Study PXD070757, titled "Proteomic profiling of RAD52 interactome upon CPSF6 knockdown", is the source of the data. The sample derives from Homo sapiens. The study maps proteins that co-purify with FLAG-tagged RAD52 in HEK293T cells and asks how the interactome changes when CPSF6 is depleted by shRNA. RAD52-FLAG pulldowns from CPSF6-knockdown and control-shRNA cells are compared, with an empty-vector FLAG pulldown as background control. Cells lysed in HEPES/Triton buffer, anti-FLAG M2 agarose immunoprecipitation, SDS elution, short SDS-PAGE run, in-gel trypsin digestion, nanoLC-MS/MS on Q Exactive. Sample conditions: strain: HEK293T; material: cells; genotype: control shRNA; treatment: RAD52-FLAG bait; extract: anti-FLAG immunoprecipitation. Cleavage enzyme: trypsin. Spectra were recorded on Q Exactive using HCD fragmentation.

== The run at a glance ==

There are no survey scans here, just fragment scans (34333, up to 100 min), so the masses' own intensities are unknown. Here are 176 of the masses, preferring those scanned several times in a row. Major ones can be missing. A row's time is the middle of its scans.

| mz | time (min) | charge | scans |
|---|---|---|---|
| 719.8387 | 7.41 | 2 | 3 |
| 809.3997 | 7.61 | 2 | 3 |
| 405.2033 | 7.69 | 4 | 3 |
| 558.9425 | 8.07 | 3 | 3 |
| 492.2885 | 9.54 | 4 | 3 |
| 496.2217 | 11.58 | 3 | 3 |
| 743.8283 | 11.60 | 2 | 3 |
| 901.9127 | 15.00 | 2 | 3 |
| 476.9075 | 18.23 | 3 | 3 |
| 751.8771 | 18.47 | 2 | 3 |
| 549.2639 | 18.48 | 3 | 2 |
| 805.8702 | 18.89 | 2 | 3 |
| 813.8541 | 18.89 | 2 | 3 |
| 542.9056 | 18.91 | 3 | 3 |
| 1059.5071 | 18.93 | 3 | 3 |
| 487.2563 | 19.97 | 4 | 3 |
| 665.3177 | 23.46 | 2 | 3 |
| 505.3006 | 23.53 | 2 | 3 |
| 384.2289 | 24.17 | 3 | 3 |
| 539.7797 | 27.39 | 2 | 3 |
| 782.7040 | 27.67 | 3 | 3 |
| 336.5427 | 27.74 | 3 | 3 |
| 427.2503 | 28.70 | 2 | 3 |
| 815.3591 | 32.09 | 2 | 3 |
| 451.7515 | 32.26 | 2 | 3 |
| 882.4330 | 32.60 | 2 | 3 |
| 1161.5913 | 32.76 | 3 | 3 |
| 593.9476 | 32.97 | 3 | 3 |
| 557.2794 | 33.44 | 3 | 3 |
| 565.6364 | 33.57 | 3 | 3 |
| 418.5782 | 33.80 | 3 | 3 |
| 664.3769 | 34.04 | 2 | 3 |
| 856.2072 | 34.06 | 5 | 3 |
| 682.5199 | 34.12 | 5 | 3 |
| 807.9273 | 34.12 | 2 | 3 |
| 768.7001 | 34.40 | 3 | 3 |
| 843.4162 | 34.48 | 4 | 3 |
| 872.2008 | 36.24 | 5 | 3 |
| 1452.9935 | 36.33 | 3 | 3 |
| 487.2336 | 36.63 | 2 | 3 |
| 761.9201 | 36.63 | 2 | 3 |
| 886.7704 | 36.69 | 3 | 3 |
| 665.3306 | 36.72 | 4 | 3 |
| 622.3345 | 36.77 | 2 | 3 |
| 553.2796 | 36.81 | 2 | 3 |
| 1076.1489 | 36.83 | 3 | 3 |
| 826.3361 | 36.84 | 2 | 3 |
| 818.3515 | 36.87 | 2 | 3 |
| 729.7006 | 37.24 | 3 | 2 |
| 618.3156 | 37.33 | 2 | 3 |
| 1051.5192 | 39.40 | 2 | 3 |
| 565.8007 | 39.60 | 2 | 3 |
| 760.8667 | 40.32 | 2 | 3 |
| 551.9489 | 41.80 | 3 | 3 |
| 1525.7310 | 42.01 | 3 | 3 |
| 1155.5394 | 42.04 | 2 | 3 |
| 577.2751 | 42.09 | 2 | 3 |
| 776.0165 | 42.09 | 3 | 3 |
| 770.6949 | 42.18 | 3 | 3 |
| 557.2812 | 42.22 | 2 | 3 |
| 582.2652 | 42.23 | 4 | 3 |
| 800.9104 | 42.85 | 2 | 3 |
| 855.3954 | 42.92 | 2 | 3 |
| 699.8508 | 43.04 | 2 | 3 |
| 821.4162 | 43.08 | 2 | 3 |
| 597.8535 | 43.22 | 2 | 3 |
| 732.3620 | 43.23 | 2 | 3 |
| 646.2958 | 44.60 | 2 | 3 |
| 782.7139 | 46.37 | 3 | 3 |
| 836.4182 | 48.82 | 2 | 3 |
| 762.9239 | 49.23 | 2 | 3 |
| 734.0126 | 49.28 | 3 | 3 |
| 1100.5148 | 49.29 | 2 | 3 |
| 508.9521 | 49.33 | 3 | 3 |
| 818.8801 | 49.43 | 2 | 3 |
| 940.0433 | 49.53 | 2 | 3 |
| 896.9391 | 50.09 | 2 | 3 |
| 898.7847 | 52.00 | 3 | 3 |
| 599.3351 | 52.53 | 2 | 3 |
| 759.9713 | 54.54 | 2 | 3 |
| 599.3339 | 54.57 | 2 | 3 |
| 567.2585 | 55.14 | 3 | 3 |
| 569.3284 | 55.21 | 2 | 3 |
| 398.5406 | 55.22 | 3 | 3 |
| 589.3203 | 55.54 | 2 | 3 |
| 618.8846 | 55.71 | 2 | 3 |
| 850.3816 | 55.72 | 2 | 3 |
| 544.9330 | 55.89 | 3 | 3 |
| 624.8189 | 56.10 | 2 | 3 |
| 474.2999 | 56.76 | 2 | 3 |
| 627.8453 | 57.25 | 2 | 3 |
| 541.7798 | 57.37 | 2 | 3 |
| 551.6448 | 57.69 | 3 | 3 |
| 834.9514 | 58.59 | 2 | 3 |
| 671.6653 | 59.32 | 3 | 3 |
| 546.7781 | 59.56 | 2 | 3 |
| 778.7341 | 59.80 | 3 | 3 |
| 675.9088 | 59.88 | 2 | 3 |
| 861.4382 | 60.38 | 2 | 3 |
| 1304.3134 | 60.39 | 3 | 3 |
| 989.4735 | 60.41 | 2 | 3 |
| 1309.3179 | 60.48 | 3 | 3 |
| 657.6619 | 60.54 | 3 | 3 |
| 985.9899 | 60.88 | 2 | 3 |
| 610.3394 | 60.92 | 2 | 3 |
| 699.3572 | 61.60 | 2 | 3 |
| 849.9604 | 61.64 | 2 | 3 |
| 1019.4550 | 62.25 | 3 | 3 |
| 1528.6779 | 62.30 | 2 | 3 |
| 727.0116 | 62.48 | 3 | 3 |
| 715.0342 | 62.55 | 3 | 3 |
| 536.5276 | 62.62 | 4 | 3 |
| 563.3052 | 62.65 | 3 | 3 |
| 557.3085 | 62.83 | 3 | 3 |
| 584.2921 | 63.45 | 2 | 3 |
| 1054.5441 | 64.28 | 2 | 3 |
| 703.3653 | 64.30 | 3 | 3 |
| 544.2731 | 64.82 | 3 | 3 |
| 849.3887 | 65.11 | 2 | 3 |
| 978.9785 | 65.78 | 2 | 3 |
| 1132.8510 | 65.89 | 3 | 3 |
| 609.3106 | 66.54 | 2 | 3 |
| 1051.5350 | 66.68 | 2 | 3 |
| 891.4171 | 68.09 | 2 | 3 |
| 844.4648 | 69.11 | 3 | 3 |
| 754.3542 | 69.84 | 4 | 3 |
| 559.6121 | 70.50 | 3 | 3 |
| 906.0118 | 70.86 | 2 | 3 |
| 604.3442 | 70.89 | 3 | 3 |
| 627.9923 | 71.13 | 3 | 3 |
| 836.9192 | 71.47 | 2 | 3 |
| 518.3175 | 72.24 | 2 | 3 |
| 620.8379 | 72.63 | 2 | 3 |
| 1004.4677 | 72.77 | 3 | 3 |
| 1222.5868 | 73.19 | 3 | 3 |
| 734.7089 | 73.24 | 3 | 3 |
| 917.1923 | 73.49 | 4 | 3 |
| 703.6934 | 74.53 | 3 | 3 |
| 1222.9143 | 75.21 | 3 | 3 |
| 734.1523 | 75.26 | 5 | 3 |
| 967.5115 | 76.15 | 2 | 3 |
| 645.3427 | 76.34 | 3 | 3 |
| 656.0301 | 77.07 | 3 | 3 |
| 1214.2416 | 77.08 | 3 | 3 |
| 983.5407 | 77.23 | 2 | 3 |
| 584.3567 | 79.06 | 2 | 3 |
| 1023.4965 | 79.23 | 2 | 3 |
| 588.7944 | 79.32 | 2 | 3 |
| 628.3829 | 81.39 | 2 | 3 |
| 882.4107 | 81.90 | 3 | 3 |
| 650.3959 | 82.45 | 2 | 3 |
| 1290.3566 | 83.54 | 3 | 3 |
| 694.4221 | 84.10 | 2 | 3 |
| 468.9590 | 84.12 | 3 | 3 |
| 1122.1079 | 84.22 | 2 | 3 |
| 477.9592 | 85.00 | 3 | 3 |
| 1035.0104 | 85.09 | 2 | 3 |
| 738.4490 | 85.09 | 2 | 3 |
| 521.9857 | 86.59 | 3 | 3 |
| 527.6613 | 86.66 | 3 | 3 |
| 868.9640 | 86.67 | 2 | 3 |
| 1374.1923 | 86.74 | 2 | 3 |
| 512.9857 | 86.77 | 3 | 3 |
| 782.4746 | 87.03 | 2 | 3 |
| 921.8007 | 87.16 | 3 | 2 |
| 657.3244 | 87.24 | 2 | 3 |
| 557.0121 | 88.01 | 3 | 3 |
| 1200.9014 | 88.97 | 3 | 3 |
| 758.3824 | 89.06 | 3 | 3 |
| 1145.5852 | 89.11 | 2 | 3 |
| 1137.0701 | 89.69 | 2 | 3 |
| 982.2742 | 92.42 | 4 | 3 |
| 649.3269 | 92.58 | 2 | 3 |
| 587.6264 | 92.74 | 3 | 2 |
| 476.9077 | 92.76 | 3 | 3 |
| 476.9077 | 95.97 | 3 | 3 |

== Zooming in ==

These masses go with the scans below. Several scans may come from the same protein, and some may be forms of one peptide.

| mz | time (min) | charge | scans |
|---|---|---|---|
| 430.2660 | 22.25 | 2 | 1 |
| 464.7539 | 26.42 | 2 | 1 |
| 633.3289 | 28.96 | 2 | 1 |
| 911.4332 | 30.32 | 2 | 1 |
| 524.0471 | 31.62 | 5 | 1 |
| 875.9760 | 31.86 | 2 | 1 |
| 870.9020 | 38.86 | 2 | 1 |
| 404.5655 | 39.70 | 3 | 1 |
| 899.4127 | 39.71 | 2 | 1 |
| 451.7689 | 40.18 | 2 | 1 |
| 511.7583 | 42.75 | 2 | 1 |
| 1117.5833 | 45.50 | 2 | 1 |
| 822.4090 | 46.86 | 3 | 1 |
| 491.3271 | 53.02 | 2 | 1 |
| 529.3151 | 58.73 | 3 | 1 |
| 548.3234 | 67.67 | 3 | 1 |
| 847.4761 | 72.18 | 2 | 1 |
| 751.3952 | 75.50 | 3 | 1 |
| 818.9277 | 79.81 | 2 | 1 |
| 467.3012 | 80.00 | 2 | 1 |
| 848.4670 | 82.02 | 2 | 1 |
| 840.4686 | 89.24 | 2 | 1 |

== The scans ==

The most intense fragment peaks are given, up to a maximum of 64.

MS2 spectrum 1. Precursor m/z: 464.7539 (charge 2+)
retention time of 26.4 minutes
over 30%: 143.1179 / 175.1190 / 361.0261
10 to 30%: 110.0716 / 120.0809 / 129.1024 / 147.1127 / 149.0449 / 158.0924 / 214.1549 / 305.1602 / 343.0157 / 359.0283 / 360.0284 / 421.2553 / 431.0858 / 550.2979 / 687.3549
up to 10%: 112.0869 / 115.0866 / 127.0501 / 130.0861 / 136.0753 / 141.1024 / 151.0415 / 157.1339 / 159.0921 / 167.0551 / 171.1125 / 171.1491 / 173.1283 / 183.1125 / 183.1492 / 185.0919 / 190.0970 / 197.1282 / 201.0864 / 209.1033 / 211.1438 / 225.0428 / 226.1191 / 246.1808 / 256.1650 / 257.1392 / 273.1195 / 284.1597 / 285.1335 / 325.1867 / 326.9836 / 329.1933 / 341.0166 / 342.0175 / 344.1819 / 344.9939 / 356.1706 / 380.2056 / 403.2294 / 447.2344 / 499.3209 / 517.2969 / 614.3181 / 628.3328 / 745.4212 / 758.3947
Assignment: [Carbamidomethyl]-IAHFLDR
Estimated probability: 85%
Other candidates: another sequence or form (prob. 15%)
Identified fragments: 110.07 = immonium H; 112.09 = immonium R-NH3; 120.08 = immonium F; 143.12 = a1; 158.09 = y1-NH3; 171.11 = b1; 175.12 = y1; 214.15 = a2; 273.12 = y2-NH3; 344.18 = y5++; 356.17 = AHF internal; 403.23 = y3; 550.30 = y4; 687.35 = y5; 758.39 = y6

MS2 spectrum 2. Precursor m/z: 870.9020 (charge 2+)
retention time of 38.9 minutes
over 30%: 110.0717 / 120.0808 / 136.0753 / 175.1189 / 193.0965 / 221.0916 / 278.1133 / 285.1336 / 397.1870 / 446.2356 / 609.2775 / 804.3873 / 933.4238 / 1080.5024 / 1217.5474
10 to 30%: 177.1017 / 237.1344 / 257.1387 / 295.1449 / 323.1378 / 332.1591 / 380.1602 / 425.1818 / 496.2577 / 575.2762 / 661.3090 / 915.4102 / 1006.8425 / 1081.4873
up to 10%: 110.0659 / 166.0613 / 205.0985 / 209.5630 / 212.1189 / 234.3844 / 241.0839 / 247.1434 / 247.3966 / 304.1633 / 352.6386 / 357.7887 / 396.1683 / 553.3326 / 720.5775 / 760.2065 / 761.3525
Assignment: GYGFVHFETQEAAER
Estimated probability: 99%
Identified fragments: 110.07 = immonium H; 120.08 = immonium F; 136.08 = immonium Y; 175.12 = y1; 177.10 = GF-CO internal; 193.10 = a2; 205.10 = GF internal; 221.09 = b2; 237.13 = VH internal; 247.14 = FV internal; 257.14 = HF-CO internal; 278.11 = b3; 285.13 = HF internal; 304.16 = y2; 397.19 = a4; 425.18 = b4; 446.24 = y4; 575.28 = y5; 609.28 = y10++; 661.31 = b6; 804.39 = y7; 915.41 = y8-H2O; 933.42 = y8; 1080.50 = y9; 1217.55 = y10

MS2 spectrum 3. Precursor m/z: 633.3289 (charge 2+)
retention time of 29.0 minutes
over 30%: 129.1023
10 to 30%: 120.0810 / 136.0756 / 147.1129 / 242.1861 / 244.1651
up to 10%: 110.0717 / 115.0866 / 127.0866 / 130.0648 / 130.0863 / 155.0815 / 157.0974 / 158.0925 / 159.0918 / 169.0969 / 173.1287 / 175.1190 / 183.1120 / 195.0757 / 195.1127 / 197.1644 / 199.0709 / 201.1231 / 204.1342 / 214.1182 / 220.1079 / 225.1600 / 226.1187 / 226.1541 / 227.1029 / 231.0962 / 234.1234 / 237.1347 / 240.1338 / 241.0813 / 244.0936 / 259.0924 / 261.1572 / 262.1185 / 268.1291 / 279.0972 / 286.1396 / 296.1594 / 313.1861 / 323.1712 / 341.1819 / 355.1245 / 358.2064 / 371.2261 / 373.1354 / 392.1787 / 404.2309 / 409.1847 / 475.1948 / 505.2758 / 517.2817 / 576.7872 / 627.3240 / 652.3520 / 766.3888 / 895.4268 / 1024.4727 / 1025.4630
Assignment: LKEENFFNPK
Estimated probability: 99%
Identified fragments: 120.08 = immonium F; 129.10 = y1-H2O; 130.09 = y1-NH3; 147.11 = y1; 225.16 = b2-NH3; 226.15 = y2-H2O; 242.19 = b2; 244.17 = y2; 341.18 = y3-NH3; 355.12 = EEN-H2O internal; 358.21 = y3; 371.23 = b3; 373.14 = EEN internal; 409.18 = NFF internal; 505.28 = y4; 576.79 = y9++; 766.39 = y6; 895.43 = y7; 1024.47 = y8

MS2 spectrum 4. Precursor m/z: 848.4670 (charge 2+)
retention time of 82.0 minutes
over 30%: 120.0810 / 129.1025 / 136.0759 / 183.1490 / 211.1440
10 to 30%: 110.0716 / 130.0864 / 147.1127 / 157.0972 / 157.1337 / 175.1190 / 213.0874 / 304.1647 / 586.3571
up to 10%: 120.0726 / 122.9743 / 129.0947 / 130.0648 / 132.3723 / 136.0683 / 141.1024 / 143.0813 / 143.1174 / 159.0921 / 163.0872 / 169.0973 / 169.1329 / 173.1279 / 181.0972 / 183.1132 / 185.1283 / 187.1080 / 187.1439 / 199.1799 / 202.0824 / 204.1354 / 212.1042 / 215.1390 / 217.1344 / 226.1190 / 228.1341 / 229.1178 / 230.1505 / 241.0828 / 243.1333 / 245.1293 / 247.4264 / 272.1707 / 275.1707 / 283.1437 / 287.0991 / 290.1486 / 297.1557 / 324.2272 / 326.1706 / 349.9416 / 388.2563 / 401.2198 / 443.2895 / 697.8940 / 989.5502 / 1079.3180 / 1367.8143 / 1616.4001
Assignment: [Carbamyl]-LFPLIQAM[Oxidation]HPTLAGK
Estimated probability: 90%
Identified fragments: 110.07 = immonium H; 120.08 = immonium F; 129.10 = a1; 130.09 = y1-NH3; 147.11 = y1; 157.10 = b1; 157.13 = LA-CO internal; 183.15 = PL-CO internal; 185.13 = LA internal; 187.11 = y2-NH3; 187.14 = TL-CO internal; 204.14 = y2; 211.14 = PL internal; 215.14 = TL internal; 217.13 = FP-CO internal; 245.13 = FP internal; 275.17 = y3; 304.16 = b2; 324.23 = PLI internal; 388.26 = y4; 401.22 = b3; 586.36 = y6

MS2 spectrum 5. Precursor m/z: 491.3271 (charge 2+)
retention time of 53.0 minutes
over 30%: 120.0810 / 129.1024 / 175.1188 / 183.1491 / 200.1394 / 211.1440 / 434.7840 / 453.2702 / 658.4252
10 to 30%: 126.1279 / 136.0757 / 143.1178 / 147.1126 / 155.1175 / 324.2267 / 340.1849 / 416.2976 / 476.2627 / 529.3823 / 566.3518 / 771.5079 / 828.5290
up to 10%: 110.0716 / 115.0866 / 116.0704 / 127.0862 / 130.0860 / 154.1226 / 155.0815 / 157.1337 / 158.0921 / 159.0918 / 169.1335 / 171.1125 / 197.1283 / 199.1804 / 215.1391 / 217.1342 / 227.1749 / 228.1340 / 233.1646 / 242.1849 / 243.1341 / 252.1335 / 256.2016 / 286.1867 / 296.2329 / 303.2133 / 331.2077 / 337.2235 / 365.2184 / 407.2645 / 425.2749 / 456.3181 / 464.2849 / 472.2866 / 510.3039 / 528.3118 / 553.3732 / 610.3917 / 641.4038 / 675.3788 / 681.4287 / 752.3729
Assignment: LPKELLLR
Estimated probability: 85%
Other candidates: another sequence or form (prob. 15%)
Identified fragments: 158.09 = y1-NH3; 175.12 = y1; 183.15 = a2; 211.14 = b2; 434.78 = y7++; 771.51 = y6
Further peaks fit a co-eluting peptide: KQGTIFLAGPPLVK/3 at m/z 490.30, with 147.11 = y1; 456.32 = y4; 528.31 = b5; 553.37 = y5; 610.39 = y6; 675.38 = b6; 681.43 = y7

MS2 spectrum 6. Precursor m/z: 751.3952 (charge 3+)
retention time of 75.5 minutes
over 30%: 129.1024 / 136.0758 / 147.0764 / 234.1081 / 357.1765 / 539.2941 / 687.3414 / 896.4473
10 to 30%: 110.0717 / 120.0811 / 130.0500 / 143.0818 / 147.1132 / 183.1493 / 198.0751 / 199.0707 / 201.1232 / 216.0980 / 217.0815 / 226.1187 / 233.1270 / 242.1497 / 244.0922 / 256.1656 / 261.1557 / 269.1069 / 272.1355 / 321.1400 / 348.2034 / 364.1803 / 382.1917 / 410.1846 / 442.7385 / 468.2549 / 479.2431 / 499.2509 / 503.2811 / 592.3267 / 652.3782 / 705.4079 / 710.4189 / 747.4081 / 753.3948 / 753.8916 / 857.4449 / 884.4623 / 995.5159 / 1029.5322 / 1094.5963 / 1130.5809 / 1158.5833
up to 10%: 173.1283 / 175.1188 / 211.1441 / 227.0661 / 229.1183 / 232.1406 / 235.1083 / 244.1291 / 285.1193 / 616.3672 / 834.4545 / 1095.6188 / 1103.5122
Assignment: RDPVALEDVYPIHMILENK
Estimated probability: 99%
Identified fragments: 110.07 = immonium H; 129.10 = y1-H2O; 136.08 = immonium Y; 147.11 = y1; 183.15 = PI-CO internal; 211.14 = PI internal; 216.10 = EN-CO internal; 226.12 = b4-NH3++; 244.09 = EN internal; 244.13 = y2-NH3; 261.16 = y2; 269.11 = HM internal; 272.14 = b2; 348.20 = PIH internal; 357.18 = LEN internal; 382.19 = IHM internal; 442.74 = y7++; 468.25 = b4; 479.24 = PIHM internal; 503.28 = y4; 539.29 = b5; 592.33 = PIHMI internal; 616.37 = y5; 652.38 = b6; 705.41 = PIHMIL internal; 747.41 = y6; 753.39 = b13++; 753.89 = b13++ M+1; 857.44 = y14++; 884.46 = y7; 896.45 = b8; 995.52 = b9; 1094.60 = y9; 1130.58 = a10; 1158.58 = b10

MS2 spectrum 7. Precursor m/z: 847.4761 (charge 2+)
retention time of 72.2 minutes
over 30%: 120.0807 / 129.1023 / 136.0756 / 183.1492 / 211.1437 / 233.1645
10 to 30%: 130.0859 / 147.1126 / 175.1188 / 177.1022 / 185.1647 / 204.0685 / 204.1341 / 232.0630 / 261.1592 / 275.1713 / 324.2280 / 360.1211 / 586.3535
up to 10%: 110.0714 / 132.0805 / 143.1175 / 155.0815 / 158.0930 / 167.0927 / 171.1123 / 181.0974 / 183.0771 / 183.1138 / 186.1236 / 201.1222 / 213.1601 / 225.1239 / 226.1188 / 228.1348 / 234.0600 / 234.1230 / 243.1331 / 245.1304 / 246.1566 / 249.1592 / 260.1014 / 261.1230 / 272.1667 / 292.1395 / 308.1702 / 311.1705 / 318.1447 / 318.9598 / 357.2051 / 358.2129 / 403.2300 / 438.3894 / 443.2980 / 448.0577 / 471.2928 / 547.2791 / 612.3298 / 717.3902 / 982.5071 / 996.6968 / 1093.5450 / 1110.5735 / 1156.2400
Assignment: LFPLIQAM[Carbamidomethyl]HPTLAGK
Estimated probability: 50%
Other candidates: LFPLIQAMH[Carbamidomethyl]PTLAGK (prob. 25%); another sequence or form (prob. 25%)
Localization is not certain.
Identified fragments (best match): 110.07 = immonium H; 120.08 = immonium F; 129.10 = y1-H2O; 130.09 = y1-NH3; 147.11 = y1; 186.12 = y2-H2O; 204.13 = y2; 233.16 = a2; 261.16 = b2; 275.17 = y3; 324.23 = PLI internal; 358.21 = b3; 443.30 = a4; 471.29 = b4; 547.28 = y10-NH3++; 586.35 = y6; 612.33 = y11++; 717.39 = y13++; 982.51 = y9; 1093.55 = y10-NH3; 1110.57 = y10

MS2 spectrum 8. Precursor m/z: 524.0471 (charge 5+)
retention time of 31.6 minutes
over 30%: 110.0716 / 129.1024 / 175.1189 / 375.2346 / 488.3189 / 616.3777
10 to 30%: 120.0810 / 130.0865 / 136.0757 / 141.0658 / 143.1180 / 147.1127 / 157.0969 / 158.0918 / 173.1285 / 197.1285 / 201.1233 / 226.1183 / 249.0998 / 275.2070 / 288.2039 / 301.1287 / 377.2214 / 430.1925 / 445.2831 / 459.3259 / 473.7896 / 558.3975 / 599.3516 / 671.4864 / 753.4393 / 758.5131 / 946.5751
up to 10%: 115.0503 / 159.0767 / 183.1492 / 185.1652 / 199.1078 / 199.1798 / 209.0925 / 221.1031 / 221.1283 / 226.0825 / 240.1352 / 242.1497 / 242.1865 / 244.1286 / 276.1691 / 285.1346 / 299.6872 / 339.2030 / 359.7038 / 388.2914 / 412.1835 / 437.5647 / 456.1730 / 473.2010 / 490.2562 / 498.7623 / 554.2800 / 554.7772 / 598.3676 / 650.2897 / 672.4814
Assignment: [Carbamyl]-ADKDYHFKVDNDENEHQLSLR
Estimated probability: 35%
Other candidates: another sequence or form (prob. 65%)
Identified fragments: 110.07 = immonium H; 115.05 = b1; 120.08 = immonium F; 136.08 = immonium Y; 158.09 = y1-NH3; 173.13 = LS-CO internal; 175.12 = y1; 201.12 = LS internal; 242.15 = QL internal; 244.13 = DK internal; 276.17 = FK internal; 285.13 = HF internal; 288.20 = y2; 299.69 = y5-H2O++; 301.13 = YH internal; 375.23 = y3; 377.22 = y6++; 456.17 = b4-NH3; 473.20 = b4; 488.32 = y4; 490.26 = y8-NH3++; 498.76 = y8++; 554.28 = y9-H2O++; 554.78 = y9-NH3++; 598.37 = y5-H2O; 599.35 = y5-NH3; 616.38 = y5; 753.44 = y6

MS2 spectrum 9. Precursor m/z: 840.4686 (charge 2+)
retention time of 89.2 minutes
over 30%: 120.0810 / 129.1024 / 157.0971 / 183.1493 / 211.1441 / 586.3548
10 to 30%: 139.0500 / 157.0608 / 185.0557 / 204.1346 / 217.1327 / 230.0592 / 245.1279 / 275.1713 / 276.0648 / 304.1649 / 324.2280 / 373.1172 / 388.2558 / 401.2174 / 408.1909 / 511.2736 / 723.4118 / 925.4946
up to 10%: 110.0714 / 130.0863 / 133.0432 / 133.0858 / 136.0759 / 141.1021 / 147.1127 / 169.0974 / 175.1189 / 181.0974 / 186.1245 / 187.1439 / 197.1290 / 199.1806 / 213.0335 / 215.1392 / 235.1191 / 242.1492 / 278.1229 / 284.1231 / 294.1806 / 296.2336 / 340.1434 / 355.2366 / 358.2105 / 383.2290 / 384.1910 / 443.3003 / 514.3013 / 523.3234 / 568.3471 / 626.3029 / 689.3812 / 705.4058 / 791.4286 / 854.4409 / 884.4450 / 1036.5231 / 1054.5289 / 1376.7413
Compared with scan 4, the neutral mass is about 16.00 Da lighter. Recurring here: scan 4's b1, b2, b3, y1, y2, y3, y4 and y6.
Assignment: [Carbamyl]-LFPLIQAMHPTLAGK
Estimated probability: 90%
Identified fragments: 110.07 = immonium H; 120.08 = immonium F; 129.10 = a1; 130.09 = y1-NH3; 147.11 = y1; 157.10 = b1; 183.15 = PL-CO internal; 186.12 = y2-H2O; 187.14 = TL-CO internal; 197.13 = TL-H2O internal; 204.13 = y2; 211.14 = PL internal; 215.14 = TL internal; 217.13 = FP-CO internal; 235.12 = HP internal; 242.15 = IQ internal; 245.13 = FP internal; 275.17 = y3; 304.16 = b2; 324.23 = PLI internal; 340.14 = AMH internal; 355.24 = LIQ internal; 358.21 = FPL internal; 383.23 = PTLA internal; 388.26 = y4; 401.22 = b3; 514.30 = b4; 523.32 = PLIQA internal; 568.35 = y6-H2O; 586.35 = y6; 705.41 = y7-H2O; 723.41 = y7; 925.49 = y9; 1036.52 = y10-NH3

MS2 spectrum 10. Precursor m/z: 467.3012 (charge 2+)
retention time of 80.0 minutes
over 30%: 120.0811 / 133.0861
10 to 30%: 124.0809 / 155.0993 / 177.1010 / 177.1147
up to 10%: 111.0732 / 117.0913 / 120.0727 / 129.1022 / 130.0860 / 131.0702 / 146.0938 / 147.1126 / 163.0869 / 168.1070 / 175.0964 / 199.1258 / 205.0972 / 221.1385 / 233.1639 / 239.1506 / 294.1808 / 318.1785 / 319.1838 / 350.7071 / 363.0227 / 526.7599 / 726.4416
Assignment: none found

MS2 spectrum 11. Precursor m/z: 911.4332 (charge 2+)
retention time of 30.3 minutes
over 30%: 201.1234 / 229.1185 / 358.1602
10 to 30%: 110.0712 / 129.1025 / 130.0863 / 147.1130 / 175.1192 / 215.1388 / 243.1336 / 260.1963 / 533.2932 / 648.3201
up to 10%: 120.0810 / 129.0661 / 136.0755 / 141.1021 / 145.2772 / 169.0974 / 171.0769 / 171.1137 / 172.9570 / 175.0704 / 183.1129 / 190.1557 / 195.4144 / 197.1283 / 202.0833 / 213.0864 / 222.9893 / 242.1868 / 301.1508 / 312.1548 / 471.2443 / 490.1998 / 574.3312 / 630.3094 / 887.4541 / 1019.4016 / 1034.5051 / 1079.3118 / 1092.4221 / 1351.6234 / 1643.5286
Assignment: DIEISTEEEKDTGDLK
Estimated probability: 99%
Identified fragments: 129.10 = y1-H2O; 130.09 = y1-NH3; 147.11 = y1; 201.12 = a2; 215.14 = IE-CO internal; 229.12 = b2; 242.19 = y2-H2O; 243.13 = IE internal; 260.20 = y2; 358.16 = b3; 471.24 = b4; 533.29 = y5; 630.31 = y6-H2O; 648.32 = y6; 887.45 = y8-H2O; 1034.51 = y9; 1351.62 = y12

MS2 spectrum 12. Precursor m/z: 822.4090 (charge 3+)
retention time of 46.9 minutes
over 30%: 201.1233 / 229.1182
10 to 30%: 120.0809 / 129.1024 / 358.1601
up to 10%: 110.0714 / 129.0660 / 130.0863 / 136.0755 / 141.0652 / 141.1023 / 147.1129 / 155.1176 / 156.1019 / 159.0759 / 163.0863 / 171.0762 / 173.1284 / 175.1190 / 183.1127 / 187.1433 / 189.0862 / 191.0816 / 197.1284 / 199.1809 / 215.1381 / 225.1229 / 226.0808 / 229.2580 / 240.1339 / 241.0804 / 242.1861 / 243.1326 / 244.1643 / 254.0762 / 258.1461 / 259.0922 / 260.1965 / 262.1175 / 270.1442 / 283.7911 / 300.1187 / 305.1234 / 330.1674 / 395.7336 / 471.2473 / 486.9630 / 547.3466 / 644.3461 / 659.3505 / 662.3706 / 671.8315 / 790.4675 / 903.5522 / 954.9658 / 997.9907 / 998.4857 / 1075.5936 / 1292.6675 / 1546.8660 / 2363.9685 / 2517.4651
Relative to scan 11, the neutral mass is about 643.35 Da heavier. Shared peaks include scan 11's b2, b3, b4, y1 and y2.
Assignment: DIEISTEEEKDTGDLKDSSLLK
Estimated probability: 99%
Identified fragments: 129.10 = y1-H2O; 130.09 = y1-NH3; 141.07 = TG-H2O internal; 147.11 = y1; 159.08 = TG internal; 171.08 = ST-H2O internal; 187.14 = y3++; 189.09 = ST internal; 201.12 = a2; 215.14 = IE-CO internal; 225.12 = IE-H2O internal; 229.12 = b2; 240.13 = EK-H2O internal; 241.08 = EE-H2O internal; 242.19 = y2-H2O; 243.13 = IE internal; 258.15 = EK internal; 259.09 = EE internal; 260.20 = y2; 330.17 = a3; 358.16 = b3; 395.73 = y7++; 471.25 = b4; 547.35 = y5; 662.37 = y6; 790.47 = y7; 903.55 = y8; 997.99 = y18++; 1075.59 = y10

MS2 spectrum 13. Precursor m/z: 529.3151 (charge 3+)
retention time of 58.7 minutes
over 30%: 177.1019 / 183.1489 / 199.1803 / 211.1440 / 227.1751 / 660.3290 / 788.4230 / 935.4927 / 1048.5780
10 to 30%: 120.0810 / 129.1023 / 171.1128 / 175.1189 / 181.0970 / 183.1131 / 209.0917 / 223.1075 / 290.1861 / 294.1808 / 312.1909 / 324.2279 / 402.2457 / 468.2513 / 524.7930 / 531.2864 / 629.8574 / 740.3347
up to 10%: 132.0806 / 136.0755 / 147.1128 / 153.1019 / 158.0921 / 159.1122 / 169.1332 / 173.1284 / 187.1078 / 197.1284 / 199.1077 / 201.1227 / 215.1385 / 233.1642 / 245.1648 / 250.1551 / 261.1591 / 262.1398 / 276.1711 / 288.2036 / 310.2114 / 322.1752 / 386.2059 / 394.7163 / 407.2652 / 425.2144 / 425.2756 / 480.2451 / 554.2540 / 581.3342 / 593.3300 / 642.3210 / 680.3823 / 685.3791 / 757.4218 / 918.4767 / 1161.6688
Assignment: ILTPIIFKEENLR
Estimated probability: 99%
Identified fragments: 120.08 = immonium F; 158.09 = y1-NH3; 171.11 = TP-CO internal; 175.12 = y1; 181.10 = TP-H2O internal; 183.15 = PI-CO internal; 197.13 = LT-H2O internal; 199.11 = TP internal; 199.18 = a2; 211.14 = PI internal; 215.14 = LT internal; 227.18 = b2; 233.16 = IF-CO internal; 261.16 = IF internal; 276.17 = FK internal; 288.20 = y2; 294.18 = LTP-H2O internal; 310.21 = b3-H2O; 312.19 = LTP internal; 324.23 = PII internal; 386.21 = y6-NH3++; 394.72 = y6++; 402.25 = y3; 407.27 = b4-H2O; 425.28 = b4; 468.25 = y7++; 524.79 = y8++; 531.29 = y4; 581.33 = y9++; 629.86 = y10++; 642.32 = y5-H2O; 660.33 = y5; 680.38 = y11++; 788.42 = y6; 935.49 = y7; 1048.58 = y8; 1161.67 = y9

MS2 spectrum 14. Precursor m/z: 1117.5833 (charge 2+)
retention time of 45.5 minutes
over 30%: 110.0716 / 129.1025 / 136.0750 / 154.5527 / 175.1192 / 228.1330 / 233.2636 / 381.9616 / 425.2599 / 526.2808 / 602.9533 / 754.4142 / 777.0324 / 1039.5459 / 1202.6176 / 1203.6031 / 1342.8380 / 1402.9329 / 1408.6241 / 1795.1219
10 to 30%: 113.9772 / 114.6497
Assignment: KAGNLTNAYVYEVGPGPGGITR
Estimated probability: 60%
Other candidates: another sequence or form (prob. 40%)
Identified fragments: 136.08 = immonium Y; 175.12 = y1; 228.13 = GGI internal; 754.41 = y8; 1039.55 = y11; 1202.62 = y12

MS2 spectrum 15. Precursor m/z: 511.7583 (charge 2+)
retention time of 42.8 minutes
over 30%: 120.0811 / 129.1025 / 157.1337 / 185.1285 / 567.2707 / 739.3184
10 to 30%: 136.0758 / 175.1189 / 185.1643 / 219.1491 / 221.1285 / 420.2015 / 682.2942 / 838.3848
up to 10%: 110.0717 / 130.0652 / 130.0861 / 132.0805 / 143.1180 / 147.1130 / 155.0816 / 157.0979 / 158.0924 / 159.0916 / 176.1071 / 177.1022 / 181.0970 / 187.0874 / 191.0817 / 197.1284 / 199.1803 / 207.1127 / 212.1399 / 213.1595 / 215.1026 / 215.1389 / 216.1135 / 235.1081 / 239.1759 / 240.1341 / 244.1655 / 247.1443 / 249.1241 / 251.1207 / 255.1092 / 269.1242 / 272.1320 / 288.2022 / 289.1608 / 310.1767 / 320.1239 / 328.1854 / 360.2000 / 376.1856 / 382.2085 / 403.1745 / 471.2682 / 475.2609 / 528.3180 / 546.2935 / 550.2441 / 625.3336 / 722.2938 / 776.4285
Assignment: ALVGDFMNR
Estimated probability: 99%
Identified fragments: 120.08 = immonium F; 129.10 = VG-CO internal; 157.10 = VG internal; 157.13 = a2; 158.09 = y1-NH3; 175.12 = y1; 185.13 = b2; 185.16 = LV-CO internal; 213.16 = LV internal; 272.13 = y2-NH3; 289.16 = y2; 320.12 = GDF internal; 403.17 = y3-NH3; 420.20 = y3; 550.24 = y4-NH3; 567.27 = y4; 682.29 = y5; 722.29 = y6-NH3; 739.32 = y6; 838.38 = y7

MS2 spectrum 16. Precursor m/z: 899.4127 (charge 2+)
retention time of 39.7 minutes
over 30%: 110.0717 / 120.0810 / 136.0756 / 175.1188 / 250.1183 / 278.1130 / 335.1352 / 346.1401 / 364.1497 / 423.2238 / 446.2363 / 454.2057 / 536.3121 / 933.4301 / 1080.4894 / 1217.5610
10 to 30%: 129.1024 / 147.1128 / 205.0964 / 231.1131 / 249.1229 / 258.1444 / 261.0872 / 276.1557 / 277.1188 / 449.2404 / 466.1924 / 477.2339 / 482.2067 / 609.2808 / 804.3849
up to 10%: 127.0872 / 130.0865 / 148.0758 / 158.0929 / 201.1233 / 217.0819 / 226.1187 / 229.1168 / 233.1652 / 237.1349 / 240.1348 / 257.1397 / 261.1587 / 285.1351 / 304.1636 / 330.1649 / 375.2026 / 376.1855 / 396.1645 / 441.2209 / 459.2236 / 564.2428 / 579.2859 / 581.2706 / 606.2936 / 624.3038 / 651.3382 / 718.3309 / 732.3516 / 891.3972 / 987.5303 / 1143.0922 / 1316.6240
Relative to scan 2, the neutral mass is about 57.02 Da heavier. The peaks in common include that scan's y1, y2, y4, y7, y8, y9, y10 and y10++. Shifted by that mass: that scan's b2 to 278.11, b3 to 335.14, b4 to 482.21, b6 to 718.33.
Assignment: [Carbamidomethyl]-GYGFVHFETQEAAER
Estimated probability: 70%
Other candidates: another sequence or form (prob. 30%)
Identified fragments: 110.07 = immonium H; 120.08 = immonium F; 136.08 = immonium Y; 158.09 = y1-NH3; 175.12 = y1; 205.10 = GF internal; 237.13 = VH internal; 249.12 = FE-CO internal; 250.12 = a2; 257.14 = HF-CO internal; 277.12 = FE internal; 278.11 = b2; 285.14 = HF internal; 304.16 = y2; 335.14 = b3; 375.20 = y3; 446.24 = y4; 454.21 = a4; 482.21 = b4; 581.27 = b5; 609.28 = y10++; 718.33 = b6; 732.35 = y12++; 804.38 = y7; 933.43 = y8; 1080.49 = y9; 1217.56 = y10; 1316.62 = y11

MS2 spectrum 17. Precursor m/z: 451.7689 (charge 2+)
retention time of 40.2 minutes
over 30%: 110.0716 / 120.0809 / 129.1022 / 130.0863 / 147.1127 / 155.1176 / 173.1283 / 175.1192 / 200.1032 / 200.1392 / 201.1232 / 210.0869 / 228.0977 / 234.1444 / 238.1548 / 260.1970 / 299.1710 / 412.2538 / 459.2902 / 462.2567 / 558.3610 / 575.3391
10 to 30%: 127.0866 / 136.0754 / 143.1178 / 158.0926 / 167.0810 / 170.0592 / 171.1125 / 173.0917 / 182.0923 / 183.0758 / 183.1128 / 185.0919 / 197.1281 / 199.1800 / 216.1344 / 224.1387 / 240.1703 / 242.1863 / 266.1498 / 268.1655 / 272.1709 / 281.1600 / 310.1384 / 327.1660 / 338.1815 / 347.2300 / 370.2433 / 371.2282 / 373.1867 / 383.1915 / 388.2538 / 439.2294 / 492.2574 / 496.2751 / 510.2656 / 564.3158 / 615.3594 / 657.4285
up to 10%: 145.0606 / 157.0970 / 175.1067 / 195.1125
Assignment: [Carbamyl]-TTVVAQLK
Estimated probability: 90%
Identified fragments: 129.10 = y1-H2O; 130.09 = y1-NH3; 145.06 = b1; 147.11 = y1; 228.10 = b2-H2O; 242.19 = y2-H2O; 260.20 = y2; 299.17 = VAQ internal; 327.17 = b3-H2O; 370.24 = y3-H2O; 371.23 = y3-NH3; 388.25 = y3; 412.25 = VAQL internal; 459.29 = y4; 558.36 = y5; 657.43 = y6

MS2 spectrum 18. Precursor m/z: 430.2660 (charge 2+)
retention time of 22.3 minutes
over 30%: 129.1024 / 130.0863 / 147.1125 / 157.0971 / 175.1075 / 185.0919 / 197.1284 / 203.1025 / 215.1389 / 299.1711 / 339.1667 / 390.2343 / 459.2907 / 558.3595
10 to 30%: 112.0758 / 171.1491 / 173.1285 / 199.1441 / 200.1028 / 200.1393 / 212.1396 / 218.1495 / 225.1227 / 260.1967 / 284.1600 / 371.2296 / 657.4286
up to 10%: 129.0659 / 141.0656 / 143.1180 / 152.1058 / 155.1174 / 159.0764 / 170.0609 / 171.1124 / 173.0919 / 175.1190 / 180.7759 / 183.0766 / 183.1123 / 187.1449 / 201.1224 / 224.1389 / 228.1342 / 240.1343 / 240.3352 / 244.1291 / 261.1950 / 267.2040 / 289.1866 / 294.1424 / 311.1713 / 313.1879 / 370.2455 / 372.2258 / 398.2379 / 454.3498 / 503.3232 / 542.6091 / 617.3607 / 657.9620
Compared with scan 17, the neutral mass is about 43.01 Da lighter. Recurring here: that scan's y1, y2, y4, y5 and y6.
Assignment: TTVVAQLK
Estimated probability: 98%
Identified fragments: 129.10 = y1-H2O; 130.09 = y1-NH3; 147.11 = y1; 175.11 = a2; 185.09 = b2-H2O; 203.10 = b2; 260.20 = y2; 284.16 = b3-H2O; 299.17 = VAQ internal; 313.19 = AQL internal; 370.25 = y3-H2O; 371.23 = y3-NH3; 398.24 = VVAQ internal; 459.29 = y4; 558.36 = y5; 657.43 = y6

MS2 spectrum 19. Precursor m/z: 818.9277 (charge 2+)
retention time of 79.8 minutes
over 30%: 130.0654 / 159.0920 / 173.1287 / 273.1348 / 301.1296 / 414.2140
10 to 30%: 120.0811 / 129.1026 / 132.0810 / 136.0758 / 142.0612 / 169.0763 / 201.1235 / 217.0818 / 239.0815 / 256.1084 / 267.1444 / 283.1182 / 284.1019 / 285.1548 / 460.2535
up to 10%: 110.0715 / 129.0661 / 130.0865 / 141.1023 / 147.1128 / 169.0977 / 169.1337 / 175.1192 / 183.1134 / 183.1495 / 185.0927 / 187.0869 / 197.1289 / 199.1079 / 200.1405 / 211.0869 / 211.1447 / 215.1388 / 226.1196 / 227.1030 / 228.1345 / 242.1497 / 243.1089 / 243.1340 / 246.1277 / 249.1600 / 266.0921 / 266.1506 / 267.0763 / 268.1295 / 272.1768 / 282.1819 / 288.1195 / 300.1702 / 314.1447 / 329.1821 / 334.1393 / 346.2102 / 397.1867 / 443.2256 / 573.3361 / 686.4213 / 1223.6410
Assignment: NWIWTSYIINQAK
Estimated probability: 99%
Identified fragments: 129.10 = y1-H2O; 130.09 = y1-NH3; 136.08 = immonium Y; 147.11 = y1; 159.09 = immonium W; 200.14 = y2-H2O; 201.12 = y2-NH3; 228.13 = IN internal; 243.11 = NQ internal; 272.18 = WI-CO internal; 273.13 = a2; 283.12 = b2-H2O; 284.10 = b2-NH3; 300.17 = WI internal; 301.13 = b2; 314.14 = NQA internal; 329.18 = y3-NH3; 346.21 = y3; 397.19 = b3-NH3; 414.21 = b3; 443.23 = y4-NH3; 460.25 = y4; 573.34 = y5; 686.42 = y6; 1223.64 = y10

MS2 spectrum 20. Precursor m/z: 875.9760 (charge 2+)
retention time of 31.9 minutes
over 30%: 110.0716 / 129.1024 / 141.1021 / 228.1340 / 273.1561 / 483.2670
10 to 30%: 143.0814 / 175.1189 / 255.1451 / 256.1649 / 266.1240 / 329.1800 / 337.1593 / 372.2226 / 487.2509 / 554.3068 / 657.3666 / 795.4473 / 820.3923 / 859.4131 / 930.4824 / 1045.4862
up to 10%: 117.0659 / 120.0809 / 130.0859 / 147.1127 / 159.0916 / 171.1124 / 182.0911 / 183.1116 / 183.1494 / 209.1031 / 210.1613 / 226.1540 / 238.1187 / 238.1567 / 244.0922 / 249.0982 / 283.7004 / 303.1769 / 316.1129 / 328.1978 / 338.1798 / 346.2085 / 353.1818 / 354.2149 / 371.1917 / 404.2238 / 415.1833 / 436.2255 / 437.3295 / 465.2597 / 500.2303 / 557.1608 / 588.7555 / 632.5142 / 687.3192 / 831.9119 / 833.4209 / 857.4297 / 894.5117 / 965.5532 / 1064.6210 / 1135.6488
Assignment: [Carbamidomethyl]-SKVDEAVAVLQAHQAK
Estimated probability: 60%
Other candidates: SK[Carbamidomethyl]VDEAVAVLQAHQAK (prob. 10%); another sequence or form (prob. 30%)
Localization is not certain.
Identified fragments (best match): 110.07 = immonium H; 117.07 = a1; 129.10 = y1-H2O; 130.09 = y1-NH3; 147.11 = y1; 255.15 = b2-H2O; 273.16 = b2; 316.11 = DEA internal; 328.20 = y3-H2O; 329.18 = y3-NH3; 337.16 = QAH internal; 346.21 = y3; 354.21 = b3-H2O; 371.19 = EAVA internal; 372.22 = b3; 415.18 = VDEA internal; 465.26 = y4-H2O; 483.27 = y4; 487.25 = b4; 554.31 = y5; 795.45 = y7; 857.43 = b8; 894.51 = y8; 965.55 = y9; 1064.62 = y10; 1135.65 = y11

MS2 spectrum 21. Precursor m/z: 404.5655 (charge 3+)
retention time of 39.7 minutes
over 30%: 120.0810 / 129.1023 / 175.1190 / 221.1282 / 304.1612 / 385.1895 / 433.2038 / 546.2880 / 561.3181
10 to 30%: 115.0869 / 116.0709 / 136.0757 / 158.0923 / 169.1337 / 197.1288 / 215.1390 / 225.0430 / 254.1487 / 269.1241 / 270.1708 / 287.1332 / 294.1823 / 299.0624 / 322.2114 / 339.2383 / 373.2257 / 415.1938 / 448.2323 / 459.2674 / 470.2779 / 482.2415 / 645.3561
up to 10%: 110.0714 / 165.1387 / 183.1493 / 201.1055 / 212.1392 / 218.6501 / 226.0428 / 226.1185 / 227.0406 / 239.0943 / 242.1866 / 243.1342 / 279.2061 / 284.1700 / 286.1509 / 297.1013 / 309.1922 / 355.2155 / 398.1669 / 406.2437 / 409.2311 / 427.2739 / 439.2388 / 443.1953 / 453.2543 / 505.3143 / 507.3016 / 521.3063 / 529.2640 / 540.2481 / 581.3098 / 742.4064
Assignment: LKMPPVLEER
Estimated probability: 98%
Identified fragments: 158.09 = y1-NH3; 169.13 = PV-CO internal; 175.12 = y1; 197.13 = PV internal; 215.14 = LE-CO internal; 242.19 = b2; 243.13 = LE internal; 284.17 = b5++; 286.15 = y2-H2O; 287.13 = y2-NH3; 294.18 = PPV internal; 304.16 = y2; 355.22 = b3-H2O; 373.23 = b3; 415.19 = y3-H2O; 433.20 = y3; 453.25 = b4-NH3; 470.28 = b4; 529.26 = y4-NH3; 546.29 = y4; 645.36 = y5; 742.41 = y6

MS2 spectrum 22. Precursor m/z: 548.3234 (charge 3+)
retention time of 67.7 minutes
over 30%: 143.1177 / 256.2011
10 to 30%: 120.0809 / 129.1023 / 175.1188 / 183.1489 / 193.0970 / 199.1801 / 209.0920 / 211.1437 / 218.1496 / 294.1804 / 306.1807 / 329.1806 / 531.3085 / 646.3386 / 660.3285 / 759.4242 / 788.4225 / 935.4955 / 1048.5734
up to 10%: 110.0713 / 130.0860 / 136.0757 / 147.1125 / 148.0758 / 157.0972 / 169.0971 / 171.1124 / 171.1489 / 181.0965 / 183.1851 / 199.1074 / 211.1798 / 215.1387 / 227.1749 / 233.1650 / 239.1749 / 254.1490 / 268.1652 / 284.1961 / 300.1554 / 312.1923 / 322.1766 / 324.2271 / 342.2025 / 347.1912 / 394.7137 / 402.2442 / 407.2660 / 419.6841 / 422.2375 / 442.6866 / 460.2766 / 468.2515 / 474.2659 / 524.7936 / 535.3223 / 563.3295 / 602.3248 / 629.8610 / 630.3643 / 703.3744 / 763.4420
Against scan 13, this peptide measures about 57.02 Da heavier. Recurring here: that scan's y5, y6, y6++, y7, y7++, y8, y8++ and y10++. Shifted by that mass: that scan's b2 to 284.20.
Assignment: [Carbamidomethyl]-ILTPIIFKEENLR
Estimated probability: 85%
Other candidates: another sequence or form (prob. 15%)
Identified fragments: 120.08 = immonium F; 143.12 = a1; 171.11 = b1; 175.12 = y1; 256.20 = a2; 284.20 = b2; 294.18 = LTP-H2O internal; 312.19 = LTP internal; 324.23 = PII internal; 394.71 = y6++; 402.24 = y3; 468.25 = y7++; 524.79 = y8++; 629.86 = y10++; 630.36 = y10++ M+1; 660.33 = y5; 788.42 = y6; 935.50 = y7; 1048.57 = y8

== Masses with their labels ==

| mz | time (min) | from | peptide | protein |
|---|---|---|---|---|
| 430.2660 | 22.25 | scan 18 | TTVVAQLK | EIF3E |
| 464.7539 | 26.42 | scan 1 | [Carbamidomethyl]-IAHFLDR | EIF3E |
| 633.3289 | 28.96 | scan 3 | LKEENFFNPK | IGF2BP2 |
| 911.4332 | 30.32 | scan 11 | DIEISTEEEKDTGDLK | LARP7 |
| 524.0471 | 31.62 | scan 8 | [Carbamyl]-ADKDYHFKVDNDENEHQLSLR (only a guess) | NPM1, if the peptide is right |
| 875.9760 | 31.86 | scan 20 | [Carbamidomethyl]-SKVDEAVAVLQAHQAK (uncertain) | PABPC1 (or a close relative), if the peptide is right |
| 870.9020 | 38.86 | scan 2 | GYGFVHFETQEAAER | PABPC1 |
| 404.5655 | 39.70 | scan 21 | LKMPPVLEER | MRPS22 |
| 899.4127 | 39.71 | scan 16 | [Carbamidomethyl]-GYGFVHFETQEAAER (uncertain) | PABPC1, if the peptide is right |
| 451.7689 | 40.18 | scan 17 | [Carbamyl]-TTVVAQLK | EIF3E |
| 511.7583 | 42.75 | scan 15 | ALVGDFMNR | GTF3C1 |
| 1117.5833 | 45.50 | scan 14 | KAGNLTNAYVYEVGPGPGGITR (uncertain) | TFB1M, if the peptide is right |
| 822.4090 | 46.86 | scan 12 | DIEISTEEEKDTGDLKDSSLLK | LARP7 |
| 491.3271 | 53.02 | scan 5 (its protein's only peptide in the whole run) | LPKELLLR | FBXL20 (or a close relative) (rests on one peptide) |
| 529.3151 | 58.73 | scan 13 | ILTPIIFKEENLR | MRPS22 |
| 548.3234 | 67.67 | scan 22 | [Carbamidomethyl]-ILTPIIFKEENLR | MRPS22 |
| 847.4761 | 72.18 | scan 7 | LFPLIQAM[Carbamidomethyl]HPTLAGK (only a guess) | PABPC1 (or a close relative), if the peptide is right |
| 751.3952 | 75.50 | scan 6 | RDPVALEDVYPIHMILENK | GTF3C1 |
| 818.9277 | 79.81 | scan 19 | NWIWTSYIINQAK | GTF3C1 |
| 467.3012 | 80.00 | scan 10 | unknown | - |
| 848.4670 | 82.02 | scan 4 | [Carbamyl]-LFPLIQAM[Oxidation]HPTLAGK | PABPC1 (or a close relative) |
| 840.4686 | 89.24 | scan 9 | [Carbamyl]-LFPLIQAMHPTLAGK | PABPC1 (or a close relative) |

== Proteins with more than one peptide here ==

- Scans 1, 17 and 18: 2 peptides of Eukaryotic translation initiation factor 3 subunit E (EIF3E, P60228). These scans cover residues 10-16 and 75-82 of its 445 residues.
- Scans 2, 4 and 9: 2 peptides of Polyadenylate-binding protein 1 (PABPC1, P11940). These scans cover residues 139-153 and 566-580 of its 636 residues. 1 of the peptides could also come from a close relative. Scans 7, 16 and 20 may belong here too.
- Scans 6, 15 and 19: 3 peptides of General transcription factor 3C polypeptide 1 (GTF3C1, Q12789). These scans cover residues 89-107, 1130-1142 and 1345-1353 of its 2109 residues.
- Scans 11 and 12: 2 peptides of La-related protein 7 (LARP7, Q4G0J3). These scans cover residues 333-354 of its 582 residues.
- Scans 13, 21 and 22: 2 peptides of Small ribosomal subunit protein mS22 (MRPS22, P82650). These scans cover residues 126-135 and 204-216 of its 360 residues.